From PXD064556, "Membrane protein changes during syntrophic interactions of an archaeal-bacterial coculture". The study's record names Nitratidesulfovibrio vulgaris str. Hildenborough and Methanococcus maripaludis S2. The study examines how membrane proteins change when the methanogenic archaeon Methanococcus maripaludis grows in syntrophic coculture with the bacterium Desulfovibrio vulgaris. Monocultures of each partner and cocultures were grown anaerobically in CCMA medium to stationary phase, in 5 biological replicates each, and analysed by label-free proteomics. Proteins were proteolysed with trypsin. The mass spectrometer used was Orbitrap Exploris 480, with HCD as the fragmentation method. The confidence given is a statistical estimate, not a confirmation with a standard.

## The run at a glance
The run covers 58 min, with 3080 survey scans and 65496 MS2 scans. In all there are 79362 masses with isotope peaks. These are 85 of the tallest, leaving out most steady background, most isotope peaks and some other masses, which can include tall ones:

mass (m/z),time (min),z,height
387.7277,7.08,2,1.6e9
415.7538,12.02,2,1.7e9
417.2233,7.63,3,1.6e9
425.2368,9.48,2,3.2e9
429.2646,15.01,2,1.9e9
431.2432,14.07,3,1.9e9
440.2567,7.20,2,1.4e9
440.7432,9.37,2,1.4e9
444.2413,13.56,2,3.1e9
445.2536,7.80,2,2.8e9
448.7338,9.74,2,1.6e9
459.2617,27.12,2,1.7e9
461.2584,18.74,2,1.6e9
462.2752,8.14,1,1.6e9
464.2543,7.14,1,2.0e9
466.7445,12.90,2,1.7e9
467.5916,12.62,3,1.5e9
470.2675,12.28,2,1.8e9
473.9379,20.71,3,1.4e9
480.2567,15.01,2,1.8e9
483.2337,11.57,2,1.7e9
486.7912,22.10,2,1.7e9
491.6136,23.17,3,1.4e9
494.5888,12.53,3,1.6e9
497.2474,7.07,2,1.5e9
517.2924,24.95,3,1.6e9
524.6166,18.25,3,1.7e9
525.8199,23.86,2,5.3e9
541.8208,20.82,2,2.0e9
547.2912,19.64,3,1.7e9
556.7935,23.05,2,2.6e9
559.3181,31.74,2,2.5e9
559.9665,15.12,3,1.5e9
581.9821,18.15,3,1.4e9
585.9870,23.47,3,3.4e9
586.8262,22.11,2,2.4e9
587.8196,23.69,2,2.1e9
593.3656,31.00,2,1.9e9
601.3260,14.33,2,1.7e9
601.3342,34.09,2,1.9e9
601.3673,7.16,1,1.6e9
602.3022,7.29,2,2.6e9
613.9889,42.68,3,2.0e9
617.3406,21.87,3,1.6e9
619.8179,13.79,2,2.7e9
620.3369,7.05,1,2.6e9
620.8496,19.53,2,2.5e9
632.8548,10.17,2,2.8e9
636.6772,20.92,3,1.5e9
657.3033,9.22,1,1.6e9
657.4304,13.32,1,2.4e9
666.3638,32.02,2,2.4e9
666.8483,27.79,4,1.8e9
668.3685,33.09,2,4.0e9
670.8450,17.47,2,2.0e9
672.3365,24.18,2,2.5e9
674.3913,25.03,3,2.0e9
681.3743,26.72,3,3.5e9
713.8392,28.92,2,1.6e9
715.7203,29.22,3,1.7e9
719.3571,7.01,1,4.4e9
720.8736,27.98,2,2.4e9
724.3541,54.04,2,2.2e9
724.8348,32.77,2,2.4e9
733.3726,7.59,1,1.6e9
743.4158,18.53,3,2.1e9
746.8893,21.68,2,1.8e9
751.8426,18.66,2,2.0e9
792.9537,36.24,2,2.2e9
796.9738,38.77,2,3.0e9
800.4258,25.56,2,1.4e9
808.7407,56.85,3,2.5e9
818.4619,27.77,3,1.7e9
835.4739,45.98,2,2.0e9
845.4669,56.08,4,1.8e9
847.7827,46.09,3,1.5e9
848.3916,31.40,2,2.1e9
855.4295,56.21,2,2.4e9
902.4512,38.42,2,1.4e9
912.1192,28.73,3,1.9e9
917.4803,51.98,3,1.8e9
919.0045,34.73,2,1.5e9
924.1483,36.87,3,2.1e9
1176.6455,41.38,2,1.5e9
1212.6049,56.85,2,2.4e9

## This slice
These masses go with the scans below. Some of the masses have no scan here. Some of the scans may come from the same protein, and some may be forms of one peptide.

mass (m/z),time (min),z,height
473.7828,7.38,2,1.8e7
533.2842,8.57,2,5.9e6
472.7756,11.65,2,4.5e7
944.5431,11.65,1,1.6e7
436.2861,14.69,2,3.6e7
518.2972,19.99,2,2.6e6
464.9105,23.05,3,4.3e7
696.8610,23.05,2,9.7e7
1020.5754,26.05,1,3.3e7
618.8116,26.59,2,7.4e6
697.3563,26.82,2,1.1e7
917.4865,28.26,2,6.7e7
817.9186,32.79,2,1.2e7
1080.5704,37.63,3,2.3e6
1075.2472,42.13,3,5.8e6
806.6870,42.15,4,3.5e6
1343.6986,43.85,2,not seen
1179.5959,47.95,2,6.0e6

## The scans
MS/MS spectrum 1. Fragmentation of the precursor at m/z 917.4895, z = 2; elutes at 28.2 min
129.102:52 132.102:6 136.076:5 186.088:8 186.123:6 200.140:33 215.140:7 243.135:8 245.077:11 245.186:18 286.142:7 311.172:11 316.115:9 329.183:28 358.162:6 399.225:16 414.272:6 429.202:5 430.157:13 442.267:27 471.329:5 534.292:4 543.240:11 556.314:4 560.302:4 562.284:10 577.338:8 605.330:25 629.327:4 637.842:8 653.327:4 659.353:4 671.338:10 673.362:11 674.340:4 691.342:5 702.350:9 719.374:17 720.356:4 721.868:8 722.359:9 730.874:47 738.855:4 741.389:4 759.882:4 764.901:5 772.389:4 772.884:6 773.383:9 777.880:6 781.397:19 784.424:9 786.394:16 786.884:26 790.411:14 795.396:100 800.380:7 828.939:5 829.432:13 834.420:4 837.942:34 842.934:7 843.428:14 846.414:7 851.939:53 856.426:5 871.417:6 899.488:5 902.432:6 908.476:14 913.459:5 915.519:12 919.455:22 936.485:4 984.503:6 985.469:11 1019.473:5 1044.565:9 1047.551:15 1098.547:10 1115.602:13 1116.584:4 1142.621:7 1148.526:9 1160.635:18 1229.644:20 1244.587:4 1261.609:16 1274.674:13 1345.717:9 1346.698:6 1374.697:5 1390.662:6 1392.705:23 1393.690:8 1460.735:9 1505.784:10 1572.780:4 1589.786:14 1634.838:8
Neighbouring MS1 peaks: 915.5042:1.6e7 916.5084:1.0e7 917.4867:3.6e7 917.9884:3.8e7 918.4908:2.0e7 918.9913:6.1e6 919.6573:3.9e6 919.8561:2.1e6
Fragment annotation:
| m/z | ion |
|---|---|
| 132.102 | y(1) |
| 245.186 | y(2) |
| 674.340 | y(6) |
| 915.519 | y(8) |
| 1044.565 | y(9) |
| 1115.602 | y(10) |
| 1229.644 | y(11) |
| 1392.705 | y(12) |
| 1505.784 | y(13) |
| 1634.838 | y(14) |
| 200.140 | b(2) |
| 329.183 | b(3) |
| 442.267 | b(4) |
| 605.330 | b(5) |
| 719.374 | b(6) |
| 790.411 | b(7) |
| 919.455 | b(8) |
| 1047.551 | b(9) |
| 1160.635 | b(10) |
| 1274.674 | b(11) |
| 637.842 | b(11)++ |
| 1345.717 | b(12) |
| 673.362 | b(12)++ |
| 1460.735 | b(13) |
| 730.874 | b(13)++ |
| 1589.786 | b(14) |
| 795.396 | b(14)++ |
| 851.939 | b(15)++ |
| 1374.697 | y(12)-H2O |
| 311.172 | b(3)-H2O |
| 702.350 | b(6)-NH3 |
| 773.383 | b(7)-NH3 |
| 902.432 | b(8)-NH3 |
| 1142.621 | b(10)-H2O |
| 629.327 | b(11)-NH3++ |
| 721.868 | b(13)-H2O++ |
| 722.359 | b(13)-NH3++ |
| 786.394 | b(14)-H2O++ |
| 786.884 | b(14)-NH3++ |
| 842.934 | b(15)-H2O++ |
| 843.428 | b(15)-NH3++ |
| 414.272 | a(4) |
| 577.338 | a(5) |
| 908.476 | precursor-H2O++ |
| 186.088 | int(NA) |
| 215.140 | int(EL-CO) |
| 243.135 | int(EL) |
| 245.077 | int(DE) |
| 316.115 | int(ADE) |
| 358.162 | int(DEI) |
| 429.202 | int(ADEI) |
| 430.157 | int(NADE) |
| 534.292 | int(KELY) |
| 136.076 | Y immonium |
First choice: AKELYNAEKLNADEIL
Confidence in the match: firm
Other possibilities: n/a
From: Conserved hypothetical archaeal protein (MMP1217, Q6LXX8)

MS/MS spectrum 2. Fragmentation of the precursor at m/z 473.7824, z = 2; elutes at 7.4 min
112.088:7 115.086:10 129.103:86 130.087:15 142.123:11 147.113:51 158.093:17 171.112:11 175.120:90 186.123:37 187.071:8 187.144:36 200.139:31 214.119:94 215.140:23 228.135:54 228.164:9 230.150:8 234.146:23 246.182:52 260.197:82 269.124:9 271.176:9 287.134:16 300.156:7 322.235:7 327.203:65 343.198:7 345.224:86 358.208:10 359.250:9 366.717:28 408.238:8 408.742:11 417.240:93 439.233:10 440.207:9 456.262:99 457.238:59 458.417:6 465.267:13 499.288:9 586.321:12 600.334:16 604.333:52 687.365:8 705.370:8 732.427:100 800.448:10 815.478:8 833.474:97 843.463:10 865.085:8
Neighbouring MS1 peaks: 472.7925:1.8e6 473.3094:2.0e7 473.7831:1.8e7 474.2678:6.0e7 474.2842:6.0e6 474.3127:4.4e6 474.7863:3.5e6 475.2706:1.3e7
Fragment annotation:
| m/z | ion |
|---|---|
| 147.113 | y(1) |
| 234.146 | y(2) |
| 604.333 | y(5) |
| 732.427 | y(6) |
| 366.717 | y(6)++ |
| 833.474 | y(7) |
| 417.240 | y(7)++ |
| 215.140 | b(2) |
| 600.334 | b(5) |
| 800.448 | b(7) |
| 129.103 | y(1)-H2O |
| 130.087 | y(1)-NH3 |
| 586.321 | y(5)-H2O |
| 408.238 | y(7)-H2O++ |
| 187.144 | a(2) |
| 465.267 | precursor-NH3++ |
| 499.288 | int(KEQI) |
First choice: ITKEQISK
Confidence in the match: good
Other possibilities: n/a
From: Conserved hypothetical archaeal protein (MMP1217, Q6LXX8)

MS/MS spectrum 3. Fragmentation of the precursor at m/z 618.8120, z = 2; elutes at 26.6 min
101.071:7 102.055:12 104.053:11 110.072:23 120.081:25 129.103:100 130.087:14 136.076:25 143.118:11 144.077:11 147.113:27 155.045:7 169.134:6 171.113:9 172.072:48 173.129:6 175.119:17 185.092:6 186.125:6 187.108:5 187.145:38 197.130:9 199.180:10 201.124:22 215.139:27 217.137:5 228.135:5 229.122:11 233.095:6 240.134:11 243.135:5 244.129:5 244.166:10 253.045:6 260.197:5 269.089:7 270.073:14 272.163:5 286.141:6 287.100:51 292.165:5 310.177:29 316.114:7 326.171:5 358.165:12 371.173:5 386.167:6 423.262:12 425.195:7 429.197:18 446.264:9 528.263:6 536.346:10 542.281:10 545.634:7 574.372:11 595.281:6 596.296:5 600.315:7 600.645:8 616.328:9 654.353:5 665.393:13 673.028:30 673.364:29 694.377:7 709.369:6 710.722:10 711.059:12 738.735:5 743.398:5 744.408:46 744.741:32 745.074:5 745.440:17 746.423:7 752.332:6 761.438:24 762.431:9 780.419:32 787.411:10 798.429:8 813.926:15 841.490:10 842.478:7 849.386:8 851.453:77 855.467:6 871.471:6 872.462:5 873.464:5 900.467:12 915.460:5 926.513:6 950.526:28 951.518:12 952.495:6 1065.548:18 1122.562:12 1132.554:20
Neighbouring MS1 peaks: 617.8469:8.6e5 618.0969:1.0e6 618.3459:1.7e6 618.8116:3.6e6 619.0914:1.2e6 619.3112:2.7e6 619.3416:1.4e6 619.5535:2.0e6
Fragment annotation:
| m/z | ion |
|---|---|
| 147.113 | y(1) |
| 310.177 | y(2) |
| 423.262 | y(3) |
| 536.346 | y(4) |
| 665.393 | y(5) |
| 780.419 | y(6) |
| 851.453 | y(7) |
| 950.526 | y(8) |
| 1065.548 | y(9) |
| 1122.562 | y(10) |
| 172.072 | b(2) |
| 287.100 | b(3) |
| 386.167 | b(4) |
| 129.103 | y(1)-H2O |
| 130.087 | y(1)-NH3 |
| 292.165 | y(2)-H2O |
| 155.045 | b(2)-NH3 |
| 269.089 | b(3)-H2O |
| 270.073 | b(3)-NH3 |
| 144.077 | a(2) |
| 286.141 | int(DVA) |
| 316.114 | int(ADE) |
| 429.197 | int(ADEL) |
| 102.055 | E immonium |
| 136.076 | Y immonium |
First choice: NGDVADELIYK
Confidence in the match: firm
Other possibilities: n/a
From: Conserved hypothetical archaeal protein (MMP1217, Q6LXX8)

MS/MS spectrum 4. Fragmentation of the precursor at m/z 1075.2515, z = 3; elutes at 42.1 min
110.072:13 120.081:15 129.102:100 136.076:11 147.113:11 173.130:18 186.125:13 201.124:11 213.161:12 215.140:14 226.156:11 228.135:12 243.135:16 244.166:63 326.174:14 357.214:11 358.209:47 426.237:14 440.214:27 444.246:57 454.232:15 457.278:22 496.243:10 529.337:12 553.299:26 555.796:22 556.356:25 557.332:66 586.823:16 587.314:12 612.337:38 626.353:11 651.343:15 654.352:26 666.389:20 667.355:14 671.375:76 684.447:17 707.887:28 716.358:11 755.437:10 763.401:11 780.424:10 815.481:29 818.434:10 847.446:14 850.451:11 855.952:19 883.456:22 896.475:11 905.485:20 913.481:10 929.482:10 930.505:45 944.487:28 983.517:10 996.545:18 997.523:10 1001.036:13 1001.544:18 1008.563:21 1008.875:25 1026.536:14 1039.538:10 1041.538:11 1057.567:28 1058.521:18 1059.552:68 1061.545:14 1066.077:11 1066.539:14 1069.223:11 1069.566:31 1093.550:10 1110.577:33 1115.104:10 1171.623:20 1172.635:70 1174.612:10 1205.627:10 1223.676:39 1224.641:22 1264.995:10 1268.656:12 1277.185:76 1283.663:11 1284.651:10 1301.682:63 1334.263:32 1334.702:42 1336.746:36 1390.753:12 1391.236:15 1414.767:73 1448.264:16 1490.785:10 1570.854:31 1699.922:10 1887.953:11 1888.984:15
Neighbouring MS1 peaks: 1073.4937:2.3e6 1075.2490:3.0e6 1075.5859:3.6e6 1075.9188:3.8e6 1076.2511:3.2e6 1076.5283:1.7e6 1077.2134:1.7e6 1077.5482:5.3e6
Fragment annotation:
| m/z | ion |
|---|---|
| 147.113 | y(1) |
| 244.166 | y(2) |
| 358.209 | y(3) |
| 457.278 | y(4) |
| 684.447 | y(6) |
| 815.481 | y(7) |
| 930.505 | y(8) |
| 1059.552 | y(9) |
| 1172.635 | y(10) |
| 586.823 | y(10)++ |
| 1301.682 | y(11) |
| 651.343 | y(11)++ |
| 1414.767 | y(12) |
| 707.887 | y(12)++ |
| 1570.854 | y(14) |
| 1699.922 | y(15) |
| 850.451 | y(15)++ |
| 1887.953 | y(17) |
| 944.487 | y(17)++ |
| 1001.036 | y(18)++ |
| 1057.567 | y(19)++ |
| 1277.185 | y(23)++ |
| 1390.753 | y(25)++ |
| 1448.264 | y(26)++ |
| 201.124 | b(2) |
| 444.246 | b(4) |
| 557.332 | b(5) |
| 671.375 | b(6) |
| 883.456 | b(8) |
| 996.545 | b(9) |
| 1110.577 | b(10) |
| 555.796 | b(10)++ |
| 1223.676 | b(11) |
| 612.337 | b(11)++ |
| 1336.746 | b(12) |
| 855.952 | b(16)++ |
| 905.485 | b(17)++ |
| 1026.536 | b(19)++ |
| 1334.702 | b(24)++ |
| 1490.785 | b(27)++ |
| 129.102 | y(1)-H2O |
| 226.156 | y(2)-H2O |
| 913.481 | y(8)-NH3 |
| 1041.538 | y(9)-H2O |
| 1283.663 | y(11)-H2O |
| 1284.651 | y(11)-NH3 |
| 1268.656 | y(23)-NH3++ |
| 426.237 | b(4)-H2O |
| 654.352 | b(6)-NH3 |
| 1093.550 | b(10)-NH3 |
| 818.434 | b(15)-H2O++ |
| 847.446 | b(16)-NH3++ |
| 896.475 | b(17)-H2O++ |
| 173.130 | a(2) |
| 529.337 | a(5) |
| 1069.566 | precursor-NH3+++ |
| 213.161 | int(VL) |
| 215.140 | int(LE-CO) |
| 228.135 | int(IN) |
| 243.135 | int(LE) |
| 326.174 | int(PDL) |
| 357.214 | int(LKD) |
| 440.214 | int(DINP) |
| 553.299 | int(PDLNI) |
| 1001.544 | y(18)++ isotope |
First choice: SLKDINPDLNIISTEGVLEIEDMKVVNPK
Confidence in the match: firm
Other possibilities: n/a
From: Conserved hypothetical archaeal protein (MMP1217, Q6LXX8)

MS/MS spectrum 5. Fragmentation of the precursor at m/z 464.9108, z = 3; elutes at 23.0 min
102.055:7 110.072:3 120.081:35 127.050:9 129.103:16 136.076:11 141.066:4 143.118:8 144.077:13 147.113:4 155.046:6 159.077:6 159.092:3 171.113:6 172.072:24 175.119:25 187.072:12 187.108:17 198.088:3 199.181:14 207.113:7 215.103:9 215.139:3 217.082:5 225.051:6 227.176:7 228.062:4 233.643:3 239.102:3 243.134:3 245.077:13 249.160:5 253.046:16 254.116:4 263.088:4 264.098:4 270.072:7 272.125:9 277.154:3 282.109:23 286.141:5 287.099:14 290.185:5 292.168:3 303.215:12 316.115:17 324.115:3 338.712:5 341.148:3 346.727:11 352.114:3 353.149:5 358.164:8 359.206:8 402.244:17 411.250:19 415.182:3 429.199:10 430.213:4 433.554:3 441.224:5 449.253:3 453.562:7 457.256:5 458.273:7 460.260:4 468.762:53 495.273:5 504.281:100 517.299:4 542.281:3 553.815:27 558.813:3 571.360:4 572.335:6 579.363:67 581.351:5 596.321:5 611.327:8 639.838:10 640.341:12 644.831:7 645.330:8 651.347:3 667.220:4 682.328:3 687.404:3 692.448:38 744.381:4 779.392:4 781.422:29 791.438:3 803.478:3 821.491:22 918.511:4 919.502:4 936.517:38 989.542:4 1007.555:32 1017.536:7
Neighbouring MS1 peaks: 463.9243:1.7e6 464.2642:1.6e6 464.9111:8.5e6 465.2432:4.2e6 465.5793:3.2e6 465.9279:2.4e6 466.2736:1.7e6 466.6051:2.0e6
Compared with scan 3, this peptide measures about 156.10 Da heavier. The peaks in common include scan 3's b(2) and b(3). Moved by the same mass: scan 3's y(1) to 303.215 (y(2) here), y(3) to 579.363 (y(4) here), y(4) to 692.448 (y(5) here), y(5) to 821.491 (y(6) here), y(6) to 936.517 (y(7) here).
Fragment annotation:
| m/z | ion |
|---|---|
| 175.119 | y(1) |
| 303.215 | y(2) |
| 233.643 | y(3)++ |
| 579.363 | y(4) |
| 290.185 | y(4)++ |
| 692.448 | y(5) |
| 346.727 | y(5)++ |
| 821.491 | y(6) |
| 411.250 | y(6)++ |
| 936.517 | y(7) |
| 468.762 | y(7)++ |
| 1007.555 | y(8) |
| 504.281 | y(8)++ |
| 553.815 | y(9)++ |
| 611.327 | y(10)++ |
| 639.838 | y(11)++ |
| 172.072 | b(2) |
| 287.099 | b(3) |
| 449.253 | y(3)-NH3 |
| 803.478 | y(6)-H2O |
| 402.244 | y(6)-H2O++ |
| 918.511 | y(7)-H2O |
| 989.542 | y(8)-H2O |
| 495.273 | y(8)-H2O++ |
| 155.046 | b(2)-NH3 |
| 270.072 | b(3)-NH3 |
| 144.077 | a(2) |
| 143.118 | int(VA-CO) |
| 159.077 | int(AD-CO) |
| 171.113 | int(VA) |
| 187.072 | int(AD) |
| 187.108 | int(DV-CO) |
| 199.181 | int(LI-CO) |
| 215.103 | int(DV) |
| 215.139 | int(EL-CO) |
| 217.082 | int(DE-CO) |
| 227.176 | int(LI) |
| 243.134 | int(EL) |
| 245.077 | int(DE) |
| 249.160 | int(IY-CO) |
| 272.125 | int(GDV) |
| 277.154 | int(IY) |
| 286.141 | int(DVA) |
| 292.168 | int(YK) |
| 316.115 | int(ADE) |
| 358.164 | int(DEL) |
| 415.182 | int(VADE) |
| 429.199 | int(ADEL) |
| 102.055 | E immonium |
| 136.076 | Y immonium |
| 640.341 | y(11)++ isotope |
First choice: NGDVADELIYKR
Confidence in the match: firm
Other possibilities: n/a
From: Conserved hypothetical archaeal protein (MMP1217, Q6LXX8)

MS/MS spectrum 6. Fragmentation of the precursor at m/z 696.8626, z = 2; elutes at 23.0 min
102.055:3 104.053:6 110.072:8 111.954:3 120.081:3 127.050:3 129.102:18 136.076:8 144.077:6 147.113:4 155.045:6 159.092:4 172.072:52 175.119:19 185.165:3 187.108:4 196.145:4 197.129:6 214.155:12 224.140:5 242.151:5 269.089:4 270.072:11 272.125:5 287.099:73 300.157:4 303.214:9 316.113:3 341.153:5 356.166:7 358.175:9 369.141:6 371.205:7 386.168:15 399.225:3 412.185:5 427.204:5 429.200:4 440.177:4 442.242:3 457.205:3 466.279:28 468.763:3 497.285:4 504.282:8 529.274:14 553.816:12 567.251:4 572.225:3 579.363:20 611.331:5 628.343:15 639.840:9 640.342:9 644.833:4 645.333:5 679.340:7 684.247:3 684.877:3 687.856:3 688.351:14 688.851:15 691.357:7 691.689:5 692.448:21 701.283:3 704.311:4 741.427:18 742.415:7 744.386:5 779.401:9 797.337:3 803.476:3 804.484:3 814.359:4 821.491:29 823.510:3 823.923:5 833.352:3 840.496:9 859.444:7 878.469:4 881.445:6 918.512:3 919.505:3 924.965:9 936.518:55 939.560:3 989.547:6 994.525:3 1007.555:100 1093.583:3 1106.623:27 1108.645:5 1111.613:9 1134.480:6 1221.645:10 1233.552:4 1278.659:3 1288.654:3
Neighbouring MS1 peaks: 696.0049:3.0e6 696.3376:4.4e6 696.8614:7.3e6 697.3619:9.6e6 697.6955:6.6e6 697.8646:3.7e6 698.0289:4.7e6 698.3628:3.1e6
Same neutral mass as scan 5, at another charge and at about the same time. Recurring here: scan 5's y(6), y(7), y(7)++, y(8), y(8)++, y(9)++, y(10)++ and y(11)++.
Fragment annotation:
| m/z | ion |
|---|---|
| 175.119 | y(1) |
| 303.214 | y(2) |
| 466.279 | y(3) |
| 579.363 | y(4) |
| 692.448 | y(5) |
| 821.491 | y(6) |
| 936.518 | y(7) |
| 468.763 | y(7)++ |
| 1007.555 | y(8) |
| 504.282 | y(8)++ |
| 1106.623 | y(9) |
| 553.816 | y(9)++ |
| 1221.645 | y(10) |
| 611.331 | y(10)++ |
| 639.840 | y(11)++ |
| 172.072 | b(2) |
| 287.099 | b(3) |
| 386.168 | b(4) |
| 457.205 | b(5) |
| 814.359 | b(8) |
| 803.476 | y(6)-H2O |
| 918.512 | y(7)-H2O |
| 989.547 | y(8)-H2O |
| 155.045 | b(2)-NH3 |
| 269.089 | b(3)-H2O |
| 270.072 | b(3)-NH3 |
| 369.141 | b(4)-NH3 |
| 440.177 | b(5)-NH3 |
| 684.247 | b(7)-NH3 |
| 797.337 | b(8)-NH3 |
| 144.077 | a(2) |
| 358.175 | a(4) |
| 687.856 | precursor-H2O++ |
| 688.351 | precursor-NH3++ |
| 272.125 | int(GDV) |
| 316.113 | int(ADE) |
| 429.200 | int(ADEL) |
| 102.055 | E immonium |
| 136.076 | Y immonium |
| 640.342 | y(11)++ isotope |
| 688.851 | precursor-NH3++ isotope |
| 804.484 | y(6)-H2O isotope |
First choice: NGDVADELIYKR
Confidence in the match: firm
Other possibilities: n/a
From: Conserved hypothetical archaeal protein (MMP1217, Q6LXX8)

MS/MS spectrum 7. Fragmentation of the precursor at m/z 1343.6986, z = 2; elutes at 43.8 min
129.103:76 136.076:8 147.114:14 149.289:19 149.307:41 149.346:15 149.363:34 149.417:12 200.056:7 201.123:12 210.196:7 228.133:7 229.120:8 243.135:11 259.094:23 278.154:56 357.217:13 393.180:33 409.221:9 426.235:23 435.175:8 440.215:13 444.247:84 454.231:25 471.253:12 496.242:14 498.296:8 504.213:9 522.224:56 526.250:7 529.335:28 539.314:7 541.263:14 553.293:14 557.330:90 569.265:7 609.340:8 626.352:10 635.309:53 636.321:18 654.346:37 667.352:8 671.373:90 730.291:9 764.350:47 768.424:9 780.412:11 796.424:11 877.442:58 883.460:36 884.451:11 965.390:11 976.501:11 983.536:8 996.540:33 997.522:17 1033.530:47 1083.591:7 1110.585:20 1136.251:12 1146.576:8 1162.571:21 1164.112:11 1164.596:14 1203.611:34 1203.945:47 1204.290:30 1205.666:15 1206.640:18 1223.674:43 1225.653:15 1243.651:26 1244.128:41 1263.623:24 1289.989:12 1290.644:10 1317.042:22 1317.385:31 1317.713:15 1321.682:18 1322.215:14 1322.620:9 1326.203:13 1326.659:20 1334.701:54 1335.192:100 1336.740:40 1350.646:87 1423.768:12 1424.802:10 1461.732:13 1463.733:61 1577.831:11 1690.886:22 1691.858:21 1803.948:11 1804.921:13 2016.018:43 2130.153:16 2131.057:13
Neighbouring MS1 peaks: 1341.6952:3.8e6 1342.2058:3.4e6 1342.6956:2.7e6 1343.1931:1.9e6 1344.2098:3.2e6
Against scan 4, the neutral mass is about 537.35 Da lighter. Shared peaks include scan 4's b(5), b(6), b(8), b(9), b(10), b(11), b(12) and y(1). Shifted by that mass: that scan's y(11) to 764.350 (y(6) here), y(15) to 1162.571 (y(10) here).
Fragment annotation:
| m/z | ion |
|---|---|
| 147.114 | y(1) |
| 278.154 | y(2) |
| 393.180 | y(3) |
| 522.224 | y(4) |
| 635.309 | y(5) |
| 764.350 | y(6) |
| 877.442 | y(7) |
| 976.501 | y(8) |
| 1033.530 | y(9) |
| 1162.571 | y(10) |
| 1263.623 | y(11) |
| 1350.646 | y(12) |
| 1463.733 | y(13) |
| 1690.886 | y(15) |
| 1803.948 | y(16) |
| 2016.018 | y(18) |
| 1243.651 | y(22)++ |
| 201.123 | b(2) |
| 444.247 | b(4) |
| 557.330 | b(5) |
| 671.373 | b(6) |
| 768.424 | b(7) |
| 883.460 | b(8) |
| 996.540 | b(9) |
| 1110.585 | b(10) |
| 1223.674 | b(11) |
| 1336.740 | b(12) |
| 1423.768 | b(13) |
| 129.103 | y(1)-H2O |
| 504.213 | y(4)-H2O |
| 780.412 | y(14)-NH3++ |
| 426.235 | b(4)-H2O |
| 539.314 | b(5)-H2O |
| 654.346 | b(6)-NH3 |
| 1205.666 | b(11)-H2O |
| 1206.640 | b(11)-NH3 |
| 529.335 | a(5) |
| 1334.701 | precursor-H2O++ |
| 1335.192 | precursor-NH3++ |
| 228.133 | int(IN) |
| 229.120 | int(DI) |
| 243.135 | int(LE) |
| 357.217 | int(LKD) |
| 440.215 | int(DINP) |
First choice: SLKDINPDLNIISTEGVLEIEDMK
Confidence in the match: firm
Other possibilities: n/a
From: Conserved hypothetical archaeal protein (MMP1217, Q6LXX8)

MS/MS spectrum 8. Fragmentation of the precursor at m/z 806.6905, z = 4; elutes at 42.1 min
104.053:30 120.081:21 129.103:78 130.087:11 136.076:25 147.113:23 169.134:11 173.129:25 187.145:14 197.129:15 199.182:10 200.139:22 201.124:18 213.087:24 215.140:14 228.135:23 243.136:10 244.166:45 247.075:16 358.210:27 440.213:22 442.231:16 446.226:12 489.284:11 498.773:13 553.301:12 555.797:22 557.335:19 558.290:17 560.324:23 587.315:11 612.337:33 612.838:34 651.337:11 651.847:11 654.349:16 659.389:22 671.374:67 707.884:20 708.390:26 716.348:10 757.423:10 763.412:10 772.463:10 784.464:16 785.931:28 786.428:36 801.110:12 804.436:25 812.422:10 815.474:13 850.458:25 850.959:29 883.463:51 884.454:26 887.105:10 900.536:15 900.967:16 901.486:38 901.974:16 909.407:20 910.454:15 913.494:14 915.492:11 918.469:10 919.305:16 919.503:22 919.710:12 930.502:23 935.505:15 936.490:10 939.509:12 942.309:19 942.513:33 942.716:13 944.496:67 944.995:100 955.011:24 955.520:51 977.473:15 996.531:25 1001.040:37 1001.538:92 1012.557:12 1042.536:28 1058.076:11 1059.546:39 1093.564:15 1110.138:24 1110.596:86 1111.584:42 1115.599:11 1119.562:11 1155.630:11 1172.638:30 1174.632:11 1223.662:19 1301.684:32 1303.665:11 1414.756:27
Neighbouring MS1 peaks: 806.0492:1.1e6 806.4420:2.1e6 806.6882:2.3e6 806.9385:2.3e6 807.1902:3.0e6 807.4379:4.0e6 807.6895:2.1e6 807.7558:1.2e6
The same neutral mass as scan 4, at another charge and at about the same time. Shared peaks include that scan's y(10), y(11), y(11)++, y(12), y(12)++, y(15)++, y(17)++ and y(18)++.
Fragment annotation:
| m/z | ion |
|---|---|
| 147.113 | y(1) |
| 244.166 | y(2) |
| 358.210 | y(3) |
| 815.474 | y(7) |
| 930.502 | y(8) |
| 1059.546 | y(9) |
| 1172.638 | y(10) |
| 1301.684 | y(11) |
| 651.337 | y(11)++ |
| 1414.756 | y(12) |
| 707.884 | y(12)++ |
| 757.423 | y(13)++ |
| 785.931 | y(14)++ |
| 850.458 | y(15)++ |
| 900.967 | y(16)++ |
| 944.496 | y(17)++ |
| 1001.040 | y(18)++ |
| 201.124 | b(2) |
| 557.335 | b(5) |
| 671.374 | b(6) |
| 883.463 | b(8) |
| 442.231 | b(8)++ |
| 996.531 | b(9) |
| 498.773 | b(9)++ |
| 1110.596 | b(10) |
| 555.797 | b(10)++ |
| 1223.662 | b(11) |
| 612.337 | b(11)++ |
| 129.103 | y(1)-H2O |
| 130.087 | y(1)-NH3 |
| 913.494 | y(8)-NH3 |
| 1042.536 | y(9)-NH3 |
| 1155.630 | y(10)-NH3 |
| 654.349 | b(6)-NH3 |
| 1093.564 | b(10)-NH3 |
| 173.129 | a(2) |
| 200.139 | int(IN-CO) |
| 213.087 | int(PD) |
| 215.140 | int(LE-CO) |
| 228.135 | int(IN) |
| 243.136 | int(LE) |
| 247.075 | int(DM) |
| 440.213 | int(DINP) |
| 553.301 | int(PDLNI) |
| 104.053 | M immonium |
| 612.838 | b(11)++ isotope |
| 708.390 | y(12)++ isotope |
| 786.428 | y(14)++ isotope |
| 850.959 | y(15)++ isotope |
| 944.995 | y(17)++ isotope |
First choice: SLKDINPDLNIISTEGVLEIEDMKVVNPK
Confidence in the match: firm
Other possibilities: n/a
From: Conserved hypothetical archaeal protein (MMP1217, Q6LXX8)

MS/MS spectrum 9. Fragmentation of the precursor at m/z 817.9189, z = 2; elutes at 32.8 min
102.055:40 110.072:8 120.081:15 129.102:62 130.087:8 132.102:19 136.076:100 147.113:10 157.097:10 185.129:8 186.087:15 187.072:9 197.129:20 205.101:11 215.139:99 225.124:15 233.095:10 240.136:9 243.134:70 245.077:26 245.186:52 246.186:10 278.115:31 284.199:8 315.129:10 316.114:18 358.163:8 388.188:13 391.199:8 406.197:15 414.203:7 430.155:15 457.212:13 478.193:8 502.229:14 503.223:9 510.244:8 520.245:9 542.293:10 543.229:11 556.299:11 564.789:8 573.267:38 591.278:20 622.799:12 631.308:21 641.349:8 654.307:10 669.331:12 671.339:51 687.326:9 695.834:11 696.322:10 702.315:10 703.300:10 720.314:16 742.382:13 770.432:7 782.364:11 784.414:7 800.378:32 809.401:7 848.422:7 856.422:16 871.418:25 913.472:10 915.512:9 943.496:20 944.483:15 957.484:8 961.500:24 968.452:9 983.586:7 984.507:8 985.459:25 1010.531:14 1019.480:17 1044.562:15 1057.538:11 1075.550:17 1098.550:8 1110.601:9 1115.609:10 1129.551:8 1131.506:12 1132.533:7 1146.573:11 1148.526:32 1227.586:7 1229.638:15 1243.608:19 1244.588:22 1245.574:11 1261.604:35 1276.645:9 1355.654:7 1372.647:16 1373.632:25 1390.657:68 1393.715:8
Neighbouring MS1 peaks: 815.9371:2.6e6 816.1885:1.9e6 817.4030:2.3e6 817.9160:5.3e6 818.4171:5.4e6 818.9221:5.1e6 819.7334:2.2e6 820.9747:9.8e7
Compared with scan 1, this peptide measures about 199.14 Da lighter. The peaks in common include that scan's y(1), y(2), y(8), y(9), y(10) and y(11). Shifted by that mass: scan 1's b(5) to 406.197 (b(3) here), b(6) to 520.245 (b(4) here), b(7) to 591.278 (b(5) here), b(8) to 720.314 (b(6) here), b(9) to 848.422 (b(7) here).
Fragment annotation:
| m/z | ion |
|---|---|
| 132.102 | y(1) |
| 245.186 | y(2) |
| 915.512 | y(8) |
| 1044.562 | y(9) |
| 1115.609 | y(10) |
| 1229.638 | y(11) |
| 243.134 | b(2) |
| 406.197 | b(3) |
| 520.245 | b(4) |
| 591.278 | b(5) |
| 720.314 | b(6) |
| 848.422 | b(7) |
| 961.500 | b(8) |
| 1075.550 | b(9) |
| 1146.573 | b(10) |
| 1261.604 | b(11) |
| 631.308 | b(11)++ |
| 1390.657 | b(12) |
| 695.834 | b(12)++ |
| 1098.550 | y(10)-NH3 |
| 225.124 | b(2)-H2O |
| 388.188 | b(3)-H2O |
| 502.229 | b(4)-H2O |
| 503.223 | b(4)-NH3 |
| 573.267 | b(5)-H2O |
| 702.315 | b(6)-H2O |
| 703.300 | b(6)-NH3 |
| 943.496 | b(8)-H2O |
| 944.483 | b(8)-NH3 |
| 1057.538 | b(9)-H2O |
| 1129.551 | b(10)-NH3 |
| 564.789 | b(10)-H2O++ |
| 1243.608 | b(11)-H2O |
| 1244.588 | b(11)-NH3 |
| 622.799 | b(11)-NH3++ |
| 1372.647 | b(12)-H2O |
| 1373.632 | b(12)-NH3 |
| 687.326 | b(12)-NH3++ |
| 102.055 | a(1) |
| 215.139 | a(2) |
| 809.401 | precursor-NH3++ |
| 186.087 | int(NA) |
| 187.072 | int(AD) |
| 245.077 | int(DE) |
| 278.115 | int(YN) |
| 315.129 | int(NAE) |
| 316.114 | int(ADE) |
| 358.163 | int(DEI) |
| 391.199 | int(LYN) |
| 430.155 | int(NADE) |
| 478.193 | int(YNAE) |
| 136.076 | Y immonium |
First choice: ELYNAEKLNADEIL
Confidence in the match: firm
Other possibilities: n/a
From: Conserved hypothetical archaeal protein (MMP1217, Q6LXX8)

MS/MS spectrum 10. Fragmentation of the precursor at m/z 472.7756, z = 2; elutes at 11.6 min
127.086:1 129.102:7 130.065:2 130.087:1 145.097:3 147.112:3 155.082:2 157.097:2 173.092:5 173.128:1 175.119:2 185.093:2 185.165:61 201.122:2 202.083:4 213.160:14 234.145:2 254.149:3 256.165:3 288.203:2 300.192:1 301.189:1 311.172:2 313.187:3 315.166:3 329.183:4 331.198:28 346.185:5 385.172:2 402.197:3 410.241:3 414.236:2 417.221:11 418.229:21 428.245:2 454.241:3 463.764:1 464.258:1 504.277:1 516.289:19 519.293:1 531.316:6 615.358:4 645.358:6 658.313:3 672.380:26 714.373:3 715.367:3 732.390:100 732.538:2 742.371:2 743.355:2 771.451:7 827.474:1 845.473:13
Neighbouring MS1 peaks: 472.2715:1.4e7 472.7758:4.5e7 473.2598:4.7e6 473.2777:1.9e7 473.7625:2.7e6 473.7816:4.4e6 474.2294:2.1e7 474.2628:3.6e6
Fragment annotation:
| m/z | ion |
|---|---|
| 147.112 | y(1) |
| 234.145 | y(2) |
| 331.198 | y(3) |
| 418.229 | y(4) |
| 531.316 | y(5) |
| 645.358 | y(6) |
| 732.390 | y(7) |
| 845.473 | y(8) |
| 213.160 | b(2) |
| 300.192 | b(3) |
| 414.236 | b(4) |
| 129.102 | y(1)-H2O |
| 130.087 | y(1)-NH3 |
| 313.187 | y(3)-H2O |
| 714.373 | y(7)-H2O |
| 715.367 | y(7)-NH3 |
| 185.165 | a(2) |
| 463.764 | precursor-H2O++ |
| 464.258 | precursor-NH3++ |
| 157.097 | int(SP-CO) |
| 173.128 | int(IS-CO) |
| 185.093 | int(SP) |
| 201.122 | int(IS) |
| 202.083 | int(SN) |
| 315.166 | int(ISN) |
| 402.197 | int(SNIS) |
First choice: VISNISPSK
Confidence in the match: firm
Other possibilities: n/a
From: Conserved hypothetical archaeal protein (MMP1217, Q6LXX8)
Probable co-eluting peptide: ATVGVVAGGGR [z=2] - b(2) 173.092, y(1) 175.119, b(4) 329.183, y(4) 346.185, y(5) 417.221, y(6) 516.289, y(7) 615.358, y(8) 672.380, y(9) 771.451

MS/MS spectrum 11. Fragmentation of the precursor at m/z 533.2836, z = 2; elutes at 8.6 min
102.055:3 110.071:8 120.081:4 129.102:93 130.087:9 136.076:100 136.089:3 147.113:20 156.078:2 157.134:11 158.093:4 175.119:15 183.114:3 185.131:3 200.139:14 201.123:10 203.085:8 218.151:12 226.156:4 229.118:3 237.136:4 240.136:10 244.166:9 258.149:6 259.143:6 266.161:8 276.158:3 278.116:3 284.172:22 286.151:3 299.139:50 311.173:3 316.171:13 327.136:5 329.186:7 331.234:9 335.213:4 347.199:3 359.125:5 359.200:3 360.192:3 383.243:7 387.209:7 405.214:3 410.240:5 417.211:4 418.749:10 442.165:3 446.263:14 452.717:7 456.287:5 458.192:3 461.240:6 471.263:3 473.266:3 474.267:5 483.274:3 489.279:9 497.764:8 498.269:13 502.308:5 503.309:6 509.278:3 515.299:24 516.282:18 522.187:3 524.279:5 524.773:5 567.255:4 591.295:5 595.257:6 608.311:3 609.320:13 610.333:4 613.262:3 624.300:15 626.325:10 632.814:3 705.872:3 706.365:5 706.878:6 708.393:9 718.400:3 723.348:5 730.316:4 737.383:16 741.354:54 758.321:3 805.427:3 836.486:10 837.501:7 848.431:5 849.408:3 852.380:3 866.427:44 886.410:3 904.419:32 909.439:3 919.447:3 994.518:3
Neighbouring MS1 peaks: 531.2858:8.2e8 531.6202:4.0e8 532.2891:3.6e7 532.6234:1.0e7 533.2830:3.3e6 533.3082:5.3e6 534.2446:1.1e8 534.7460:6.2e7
Against scan 1, this peptide measures about 768.41 Da lighter. The peaks in common include that scan's b(2), b(3) and b(8). Moved by the same mass: that scan's y(8) to 147.113 (y(1) here), y(9) to 276.158 (y(2) here), y(10) to 347.199 (y(3) here), y(11) to 461.240 (y(4) here), y(12) to 624.300 (y(5) here).
Fragment annotation:
| m/z | ion |
|---|---|
| 147.113 | y(1) |
| 276.158 | y(2) |
| 347.199 | y(3) |
| 461.240 | y(4) |
| 624.300 | y(5) |
| 737.383 | y(6) |
| 866.427 | y(7) |
| 994.518 | y(8) |
| 497.764 | y(8)++ |
| 200.139 | b(2) |
| 329.186 | b(3) |
| 360.192 | b(6)++ |
| 919.447 | b(8) |
| 129.102 | y(1)-H2O |
| 130.087 | y(1)-NH3 |
| 258.149 | y(2)-H2O |
| 848.431 | y(7)-H2O |
| 849.408 | y(7)-NH3 |
| 183.114 | b(2)-NH3 |
| 311.173 | b(3)-H2O |
| 524.279 | precursor-H2O++ |
| 524.773 | precursor-NH3++ |
| 102.055 | E immonium |
| 136.076 | Y immonium |
First choice: AKELYNAEK
Confidence in the match: firm
Other possibilities: n/a
From: Conserved hypothetical archaeal protein (MMP1217, Q6LXX8)
Probable co-eluting peptide: YYDQDVHK [z=2] - y(2) 284.172, b(2) 327.136, y(3) 383.243, b(3) 442.165, y(4) 498.269, y(5) 626.325, y(6) 741.354, y(7) 904.419

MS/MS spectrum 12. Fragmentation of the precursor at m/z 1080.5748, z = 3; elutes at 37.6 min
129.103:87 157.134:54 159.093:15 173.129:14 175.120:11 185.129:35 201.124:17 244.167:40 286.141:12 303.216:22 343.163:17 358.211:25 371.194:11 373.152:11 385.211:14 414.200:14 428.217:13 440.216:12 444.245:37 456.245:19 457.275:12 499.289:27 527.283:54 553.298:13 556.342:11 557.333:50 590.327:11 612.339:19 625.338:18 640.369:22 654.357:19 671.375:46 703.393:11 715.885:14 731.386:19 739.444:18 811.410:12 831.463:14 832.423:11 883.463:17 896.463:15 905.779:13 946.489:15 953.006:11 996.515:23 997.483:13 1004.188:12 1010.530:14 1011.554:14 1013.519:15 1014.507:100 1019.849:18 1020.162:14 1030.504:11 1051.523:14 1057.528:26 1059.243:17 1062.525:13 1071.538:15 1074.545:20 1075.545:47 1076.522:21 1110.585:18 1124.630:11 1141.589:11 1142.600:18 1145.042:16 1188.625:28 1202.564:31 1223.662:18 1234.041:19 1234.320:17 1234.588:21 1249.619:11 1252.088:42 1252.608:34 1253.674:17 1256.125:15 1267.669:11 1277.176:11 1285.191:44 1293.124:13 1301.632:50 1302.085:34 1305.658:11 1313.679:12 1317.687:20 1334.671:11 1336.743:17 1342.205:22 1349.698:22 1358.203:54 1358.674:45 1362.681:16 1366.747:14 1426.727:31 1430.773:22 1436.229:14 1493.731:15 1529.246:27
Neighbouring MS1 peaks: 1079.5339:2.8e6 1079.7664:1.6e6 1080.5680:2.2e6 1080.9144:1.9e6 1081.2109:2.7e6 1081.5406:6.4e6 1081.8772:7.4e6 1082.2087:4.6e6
Relative to scan 8, the neutral mass is about 15.97 Da heavier. Shared peaks include that scan's b(5), b(6), b(8), b(10), b(11), b(11)++, y(2) and y(3). Moved by the same mass, divided by the ion's charge: scan 8's y(7) to 831.463, y(8) to 946.489, y(10) to 1188.625, y(12)++ to 715.885.
Fragment annotation:
| m/z | ion |
|---|---|
| 244.167 | y(2) |
| 358.211 | y(3) |
| 457.275 | y(4) |
| 556.342 | y(5) |
| 831.463 | y(7) |
| 946.489 | y(8) |
| 1075.545 | y(9) |
| 1188.625 | y(10) |
| 1317.687 | y(11) |
| 1430.773 | y(12) |
| 715.885 | y(12)++ |
| 1285.191 | y(23)++ |
| 1342.205 | y(24)++ |
| 201.124 | b(2) |
| 444.245 | b(4) |
| 557.333 | b(5) |
| 671.375 | b(6) |
| 883.463 | b(8) |
| 1110.585 | b(10) |
| 1223.662 | b(11) |
| 612.339 | b(11)++ |
| 1336.743 | b(12) |
| 129.103 | y(1)-H2O |
| 1011.554 | y(9)-CH4SO |
| 1057.528 | y(9)-H2O |
| 1124.630 | y(10)-CH4SO |
| 1253.674 | y(11)-CH4SO |
| 654.357 | b(6)-NH3 |
| 703.393 | b(13)-H2O++ |
| 896.463 | b(17)-H2O++ |
| 953.006 | b(18)-H2O++ |
| 173.129 | a(2) |
| 1059.243 | precursor-CH4SO+++ |
| 286.141 | int(EGV) |
| 343.163 | int(DIN) |
| 440.216 | int(DINP) |
| 456.245 | int(DLNI) |
| 553.298 | int(PDLNI) |
First choice: SLKDINPDLNIISTEGVLEIEDM(+15.99)KVVNPK
Confidence in the match: firm
Other possibilities: n/a
From: Conserved hypothetical archaeal protein (MMP1217, Q6LXX8)

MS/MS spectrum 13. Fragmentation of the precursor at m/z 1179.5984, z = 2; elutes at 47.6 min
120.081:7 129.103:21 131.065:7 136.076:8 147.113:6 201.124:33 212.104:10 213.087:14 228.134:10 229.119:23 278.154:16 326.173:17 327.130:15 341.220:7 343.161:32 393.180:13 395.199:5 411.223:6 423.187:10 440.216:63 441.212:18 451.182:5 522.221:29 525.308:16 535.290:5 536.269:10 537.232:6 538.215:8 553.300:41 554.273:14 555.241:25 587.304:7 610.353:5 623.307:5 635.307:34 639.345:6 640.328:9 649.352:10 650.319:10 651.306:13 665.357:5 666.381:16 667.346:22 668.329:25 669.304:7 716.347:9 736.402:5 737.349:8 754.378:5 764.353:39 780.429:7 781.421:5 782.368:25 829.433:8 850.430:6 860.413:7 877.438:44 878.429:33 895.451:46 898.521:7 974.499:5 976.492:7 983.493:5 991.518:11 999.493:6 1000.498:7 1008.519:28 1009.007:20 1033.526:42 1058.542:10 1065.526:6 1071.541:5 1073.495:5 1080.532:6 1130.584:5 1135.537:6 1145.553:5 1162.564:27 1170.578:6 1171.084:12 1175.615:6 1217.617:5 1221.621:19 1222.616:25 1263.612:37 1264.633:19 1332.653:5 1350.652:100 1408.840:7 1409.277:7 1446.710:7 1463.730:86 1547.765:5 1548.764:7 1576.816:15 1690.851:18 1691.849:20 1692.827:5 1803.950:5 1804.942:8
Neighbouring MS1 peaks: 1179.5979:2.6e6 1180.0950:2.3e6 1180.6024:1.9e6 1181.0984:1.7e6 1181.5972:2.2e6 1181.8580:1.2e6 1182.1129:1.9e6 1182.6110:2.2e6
Relative to scan 7, this peptide measures about 328.20 Da lighter. Recurring here: that scan's y(8), y(9), y(10), y(11), y(12), y(13), y(15) and y(16). Moved by the same mass: scan 7's b(7) to 440.216 (b(4) here), b(9) to 668.329 (b(6) here), b(10) to 782.368 (b(7) here).
Fragment annotation:
| m/z | ion |
|---|---|
| 147.113 | y(1) |
| 278.154 | y(2) |
| 393.180 | y(3) |
| 522.221 | y(4) |
| 635.307 | y(5) |
| 764.353 | y(6) |
| 877.438 | y(7) |
| 976.492 | y(8) |
| 1033.526 | y(9) |
| 1162.564 | y(10) |
| 1263.612 | y(11) |
| 1350.652 | y(12) |
| 1463.730 | y(13) |
| 1576.816 | y(14) |
| 1690.851 | y(15) |
| 1803.950 | y(16) |
| 1065.526 | y(19)++ |
| 229.119 | b(2) |
| 343.161 | b(3) |
| 440.216 | b(4) |
| 555.241 | b(5) |
| 668.329 | b(6) |
| 782.368 | b(7) |
| 895.451 | b(8) |
| 129.103 | y(1)-H2O |
| 860.413 | y(7)-NH3 |
| 1145.553 | y(10)-NH3 |
| 623.307 | y(11)-H2O++ |
| 1332.653 | y(12)-H2O |
| 1446.710 | y(13)-NH3 |
| 999.493 | y(18)-H2O++ |
| 423.187 | b(4)-NH3 |
| 537.232 | b(5)-H2O |
| 538.215 | b(5)-NH3 |
| 650.319 | b(6)-H2O |
| 651.306 | b(6)-NH3 |
| 878.429 | b(8)-NH3 |
| 991.518 | b(9)-NH3 |
| 201.124 | a(2) |
| 640.328 | a(6) |
| 754.378 | a(7) |
| 1170.578 | precursor-H2O++ |
| 1171.084 | precursor-NH3++ |
| 212.104 | int(NP) |
| 213.087 | int(PD) |
| 228.134 | int(IN) |
| 326.173 | int(PDL) |
| 327.130 | int(NPD) |
| 341.220 | int(LNI) |
| 553.300 | int(PDLNI) |
| 666.381 | int(PDLNII) |
| 1691.849 | y(15) isotope |
| 1804.942 | y(16) isotope |
First choice: DINPDLNIISTEGVLEIEDMK
Confidence in the match: firm
Other possibilities: n/a
From: Conserved hypothetical archaeal protein (MMP1217, Q6LXX8)

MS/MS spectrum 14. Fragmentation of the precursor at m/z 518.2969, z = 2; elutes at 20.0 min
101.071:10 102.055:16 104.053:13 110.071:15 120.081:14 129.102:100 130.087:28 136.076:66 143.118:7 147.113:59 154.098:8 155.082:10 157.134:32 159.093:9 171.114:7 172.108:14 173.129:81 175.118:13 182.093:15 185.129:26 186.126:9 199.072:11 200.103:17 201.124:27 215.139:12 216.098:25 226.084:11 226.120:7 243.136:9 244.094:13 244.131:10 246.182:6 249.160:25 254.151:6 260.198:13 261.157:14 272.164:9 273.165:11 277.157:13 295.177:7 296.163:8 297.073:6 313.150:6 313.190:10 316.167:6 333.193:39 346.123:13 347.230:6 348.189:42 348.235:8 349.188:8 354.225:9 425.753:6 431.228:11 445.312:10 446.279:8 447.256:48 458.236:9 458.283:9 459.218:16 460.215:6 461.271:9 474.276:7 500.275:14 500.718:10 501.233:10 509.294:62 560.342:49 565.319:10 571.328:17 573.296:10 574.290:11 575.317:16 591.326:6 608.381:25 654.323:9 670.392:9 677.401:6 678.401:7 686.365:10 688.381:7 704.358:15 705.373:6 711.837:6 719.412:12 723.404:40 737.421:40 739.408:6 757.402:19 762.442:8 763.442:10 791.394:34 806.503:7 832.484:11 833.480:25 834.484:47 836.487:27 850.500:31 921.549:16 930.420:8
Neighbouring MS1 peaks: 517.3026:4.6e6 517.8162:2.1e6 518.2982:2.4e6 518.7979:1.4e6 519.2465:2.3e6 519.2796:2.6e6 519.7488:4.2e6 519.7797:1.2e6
Fragment annotation:
| m/z | ion |
|---|---|
| 147.113 | y(1) |
| 261.157 | y(2) |
| 348.189 | y(3) |
| 447.256 | y(4) |
| 560.342 | y(5) |
| 723.404 | y(6) |
| 836.487 | y(7) |
| 200.103 | b(2) |
| 313.190 | b(3) |
| 129.102 | y(1)-H2O |
| 130.087 | y(1)-NH3 |
| 244.131 | y(2)-NH3 |
| 272.164 | y(5)-NH3++ |
| 182.093 | b(2)-H2O |
| 295.177 | b(3)-H2O |
| 296.163 | b(3)-NH3 |
| 458.236 | b(4)-H2O |
| 571.328 | b(5)-H2O |
| 670.392 | b(6)-H2O |
| 101.071 | a(1) |
| 172.108 | a(2) |
| 509.294 | precursor-H2O++ |
| 136.076 | Y immonium |
First choice: QALYIVSNK
Confidence in the match: firm
Other possibilities: n/a
From: Conserved hypothetical archaeal protein (MMP1217, Q6LXX8)

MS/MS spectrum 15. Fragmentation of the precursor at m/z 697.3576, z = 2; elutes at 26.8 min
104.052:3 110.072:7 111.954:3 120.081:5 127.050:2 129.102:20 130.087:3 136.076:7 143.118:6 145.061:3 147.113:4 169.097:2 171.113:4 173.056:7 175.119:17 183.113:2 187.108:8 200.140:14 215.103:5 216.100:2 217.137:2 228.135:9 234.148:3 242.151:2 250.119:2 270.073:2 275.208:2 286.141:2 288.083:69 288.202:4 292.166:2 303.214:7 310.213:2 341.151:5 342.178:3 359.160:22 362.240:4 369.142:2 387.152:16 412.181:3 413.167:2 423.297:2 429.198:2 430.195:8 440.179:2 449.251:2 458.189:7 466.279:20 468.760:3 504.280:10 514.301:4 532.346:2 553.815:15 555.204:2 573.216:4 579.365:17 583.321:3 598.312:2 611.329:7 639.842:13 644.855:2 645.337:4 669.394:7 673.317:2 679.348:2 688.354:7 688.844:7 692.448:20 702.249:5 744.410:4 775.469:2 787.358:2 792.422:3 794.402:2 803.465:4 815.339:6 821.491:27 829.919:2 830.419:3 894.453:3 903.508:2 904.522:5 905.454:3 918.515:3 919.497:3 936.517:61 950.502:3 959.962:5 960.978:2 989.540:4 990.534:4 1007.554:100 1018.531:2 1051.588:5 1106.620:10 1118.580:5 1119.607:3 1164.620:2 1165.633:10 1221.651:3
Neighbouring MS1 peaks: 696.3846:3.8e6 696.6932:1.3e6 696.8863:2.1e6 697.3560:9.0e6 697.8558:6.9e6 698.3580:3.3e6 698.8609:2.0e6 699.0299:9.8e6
Fragment annotation:
| m/z | ion |
|---|---|
| 175.119 | y(1) |
| 303.214 | y(2) |
| 466.279 | y(3) |
| 579.365 | y(4) |
| 692.448 | y(5) |
| 821.491 | y(6) |
| 936.517 | y(7) |
| 468.760 | y(7)++ |
| 1007.554 | y(8) |
| 504.280 | y(8)++ |
| 1106.620 | y(9) |
| 553.815 | y(9)++ |
| 1221.651 | y(10) |
| 611.329 | y(10)++ |
| 639.842 | y(11)++ |
| 173.056 | b(2) |
| 288.083 | b(3) |
| 387.152 | b(4) |
| 458.189 | b(5) |
| 573.216 | b(6) |
| 815.339 | b(8) |
| 449.251 | y(3)-NH3 |
| 919.497 | y(7)-NH3 |
| 989.540 | y(8)-H2O |
| 990.534 | y(8)-NH3 |
| 270.073 | b(3)-H2O |
| 369.142 | b(4)-H2O |
| 440.179 | b(5)-H2O |
| 555.204 | b(6)-H2O |
| 145.061 | a(2) |
| 359.160 | a(4) |
| 430.195 | a(5) |
| 688.354 | precursor-H2O++ |
| 688.844 | precursor-NH3++ |
| 143.118 | int(VA-CO) |
| 171.113 | int(VA) |
| 187.108 | int(DV-CO) |
| 215.103 | int(DV) |
| 286.141 | int(DVA) |
| 292.166 | int(YK) |
| 429.198 | int(ADEL) |
| 136.076 | Y immonium |
First choice: DGDVADELIYKR
Confidence in the match: firm
Other possibilities: n/a
From: Conserved hypothetical archaeal protein (MMP1217, Q6LXX8) (or a close relative)

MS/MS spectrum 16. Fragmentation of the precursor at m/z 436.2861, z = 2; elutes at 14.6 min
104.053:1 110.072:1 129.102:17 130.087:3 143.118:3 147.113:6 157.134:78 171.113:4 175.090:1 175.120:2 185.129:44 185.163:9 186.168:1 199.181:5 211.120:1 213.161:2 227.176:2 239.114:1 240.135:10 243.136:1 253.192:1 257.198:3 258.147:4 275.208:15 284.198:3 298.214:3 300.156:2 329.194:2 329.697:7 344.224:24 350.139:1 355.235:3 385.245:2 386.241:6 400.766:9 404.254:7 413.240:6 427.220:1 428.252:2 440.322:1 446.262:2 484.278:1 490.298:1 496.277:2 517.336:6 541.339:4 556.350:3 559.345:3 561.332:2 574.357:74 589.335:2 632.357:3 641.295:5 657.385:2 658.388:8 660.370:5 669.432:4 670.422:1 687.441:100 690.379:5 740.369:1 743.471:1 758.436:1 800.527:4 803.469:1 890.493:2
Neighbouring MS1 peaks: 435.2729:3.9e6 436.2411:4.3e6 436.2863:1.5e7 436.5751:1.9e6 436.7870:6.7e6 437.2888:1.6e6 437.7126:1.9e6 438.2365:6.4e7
Fragment annotation:
| m/z | ion |
|---|---|
| 147.113 | y(1) |
| 275.208 | y(2) |
| 404.254 | y(3) |
| 517.336 | y(4) |
| 574.357 | y(5) |
| 687.441 | y(6) |
| 344.224 | y(6)++ |
| 800.527 | y(7) |
| 400.766 | y(7)++ |
| 185.129 | b(2) |
| 298.214 | b(3) |
| 355.235 | b(4) |
| 129.102 | y(1)-H2O |
| 130.087 | y(1)-NH3 |
| 257.198 | y(2)-H2O |
| 386.241 | y(3)-H2O |
| 556.350 | y(5)-H2O |
| 669.432 | y(6)-H2O |
| 157.134 | a(2) |
| 143.118 | int(LG-CO) |
| 171.113 | int(LG) |
| 199.181 | int(LL-CO) |
| 227.176 | int(LL) |
| 240.135 | int(EK-H2O) |
| 243.136 | int(IE) |
| 258.147 | int(EK) |
| 284.198 | int(LLG) |
| 300.156 | int(GIE) |
| 413.240 | int(LGIE) |
| 428.252 | int(GIEK) |
First choice: ALLGIEKK
Confidence in the match: firm
Other possibilities: n/a
From: Conserved hypothetical archaeal protein (MMP1217, Q6LXX8)
Probable co-eluting peptide: IAMTSITGKGAEK [z=3] - y(6) 589.335, y(7) 690.379, y(8) 803.469, y(9) 890.493

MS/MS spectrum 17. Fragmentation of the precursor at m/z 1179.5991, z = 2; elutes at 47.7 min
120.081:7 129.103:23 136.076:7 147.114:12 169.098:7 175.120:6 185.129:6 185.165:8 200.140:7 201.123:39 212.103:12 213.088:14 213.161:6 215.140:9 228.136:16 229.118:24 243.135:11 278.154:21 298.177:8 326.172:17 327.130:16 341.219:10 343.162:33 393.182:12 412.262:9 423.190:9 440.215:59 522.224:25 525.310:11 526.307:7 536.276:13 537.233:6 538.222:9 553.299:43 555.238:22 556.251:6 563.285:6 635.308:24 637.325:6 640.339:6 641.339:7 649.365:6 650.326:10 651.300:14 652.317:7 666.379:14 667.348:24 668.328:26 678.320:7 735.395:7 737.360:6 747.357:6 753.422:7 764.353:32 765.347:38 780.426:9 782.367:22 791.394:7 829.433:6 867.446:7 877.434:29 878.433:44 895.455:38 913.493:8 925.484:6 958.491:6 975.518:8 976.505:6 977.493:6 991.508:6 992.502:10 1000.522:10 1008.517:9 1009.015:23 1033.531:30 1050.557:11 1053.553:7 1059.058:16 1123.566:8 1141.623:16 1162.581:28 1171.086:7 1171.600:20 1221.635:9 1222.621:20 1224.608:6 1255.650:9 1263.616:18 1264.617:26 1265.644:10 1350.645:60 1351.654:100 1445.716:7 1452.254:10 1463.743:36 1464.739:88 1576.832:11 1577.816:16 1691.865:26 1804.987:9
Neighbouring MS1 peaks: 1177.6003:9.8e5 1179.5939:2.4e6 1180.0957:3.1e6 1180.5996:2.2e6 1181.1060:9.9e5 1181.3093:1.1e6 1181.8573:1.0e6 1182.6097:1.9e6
Same precursor as scan 13 and at about the same time. Shared peaks include that scan's y(7), y(8), y(9), y(10), y(11), y(12), y(13) and y(14).
Fragment annotation:
| m/z | ion |
|---|---|
| 147.114 | y(1) |
| 278.154 | y(2) |
| 393.182 | y(3) |
| 522.224 | y(4) |
| 635.308 | y(5) |
| 764.353 | y(6) |
| 877.434 | y(7) |
| 976.505 | y(8) |
| 1033.531 | y(9) |
| 1162.581 | y(10) |
| 1263.616 | y(11) |
| 1350.645 | y(12) |
| 1463.743 | y(13) |
| 1576.832 | y(14) |
| 229.118 | b(2) |
| 343.162 | b(3) |
| 440.215 | b(4) |
| 555.238 | b(5) |
| 668.328 | b(6) |
| 782.367 | b(7) |
| 895.455 | b(8) |
| 129.103 | y(1)-H2O |
| 958.491 | y(8)-H2O |
| 1445.716 | y(13)-H2O |
| 423.190 | b(4)-NH3 |
| 537.233 | b(5)-H2O |
| 538.222 | b(5)-NH3 |
| 650.326 | b(6)-H2O |
| 651.300 | b(6)-NH3 |
| 765.347 | b(7)-NH3 |
| 878.433 | b(8)-NH3 |
| 991.508 | b(9)-NH3 |
| 1464.739 | b(14)-NH3 |
| 1577.816 | b(15)-NH3 |
| 201.123 | a(2) |
| 1171.086 | precursor-NH3++ |
| 185.165 | int(VL-CO) |
| 200.140 | int(IN-CO) |
| 212.103 | int(NP) |
| 213.088 | int(PD) |
| 213.161 | int(VL) |
| 215.140 | int(LE-CO) |
| 228.136 | int(IN) |
| 243.135 | int(LE) |
| 326.172 | int(PDL) |
| 327.130 | int(NPD) |
| 341.219 | int(LNI) |
| 553.299 | int(PDLNI) |
| 1264.617 | y(11) isotope |
First choice: DINPDLNIISTEGVLEIEDMK
Confidence in the match: firm
Other possibilities: n/a
From: Conserved hypothetical archaeal protein (MMP1217, Q6LXX8)

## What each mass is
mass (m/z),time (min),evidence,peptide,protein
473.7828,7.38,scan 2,ITKEQISK,Conserved hypothetical archaeal protein (Q6LXX8)
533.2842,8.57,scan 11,AKELYNAEK,Conserved hypothetical archaeal protein (Q6LXX8)
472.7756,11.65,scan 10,VISNISPSK,Conserved hypothetical archaeal protein (Q6LXX8)
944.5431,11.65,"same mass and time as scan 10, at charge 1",VISNISPSK,Conserved hypothetical archaeal protein (Q6LXX8)
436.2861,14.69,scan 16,ALLGIEKK,Conserved hypothetical archaeal protein (Q6LXX8)
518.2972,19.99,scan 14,QALYIVSNK,Conserved hypothetical archaeal protein (Q6LXX8)
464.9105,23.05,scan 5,NGDVADELIYKR,Conserved hypothetical archaeal protein (Q6LXX8)
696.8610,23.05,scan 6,NGDVADELIYKR,Conserved hypothetical archaeal protein (Q6LXX8)
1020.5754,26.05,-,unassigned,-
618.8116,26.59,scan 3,NGDVADELIYK,Conserved hypothetical archaeal protein (Q6LXX8)
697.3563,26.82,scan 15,DGDVADELIYKR,Conserved hypothetical archaeal protein (Q6LXX8) (or a close relative)
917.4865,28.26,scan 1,AKELYNAEKLNADEIL,Conserved hypothetical archaeal protein (Q6LXX8)
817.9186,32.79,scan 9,ELYNAEKLNADEIL,Conserved hypothetical archaeal protein (Q6LXX8)
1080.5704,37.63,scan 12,SLKDINPDLNIISTEGVLEIEDM(+15.99)KVVNPK,Conserved hypothetical archaeal protein (Q6LXX8)
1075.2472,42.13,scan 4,SLKDINPDLNIISTEGVLEIEDMKVVNPK,Conserved hypothetical archaeal protein (Q6LXX8)
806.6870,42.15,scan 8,SLKDINPDLNIISTEGVLEIEDMKVVNPK,Conserved hypothetical archaeal protein (Q6LXX8)
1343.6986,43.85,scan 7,SLKDINPDLNIISTEGVLEIEDMK,Conserved hypothetical archaeal protein (Q6LXX8)
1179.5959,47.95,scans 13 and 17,DINPDLNIISTEGVLEIEDMK,Conserved hypothetical archaeal protein (Q6LXX8)

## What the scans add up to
- Scans 1, 2, 3, 4, 5, 6, 7, 8, 9, 10, 11, 12, 13, 14, 15, 16 and 17: 13 peptides of Conserved hypothetical archaeal protein (MMP1217, Q6LXX8). These scans cover residues 113-121, 126-154, 159-166, 169-185 and 192-219 of its 219 residues. 1 of the peptides could also come from a close relative.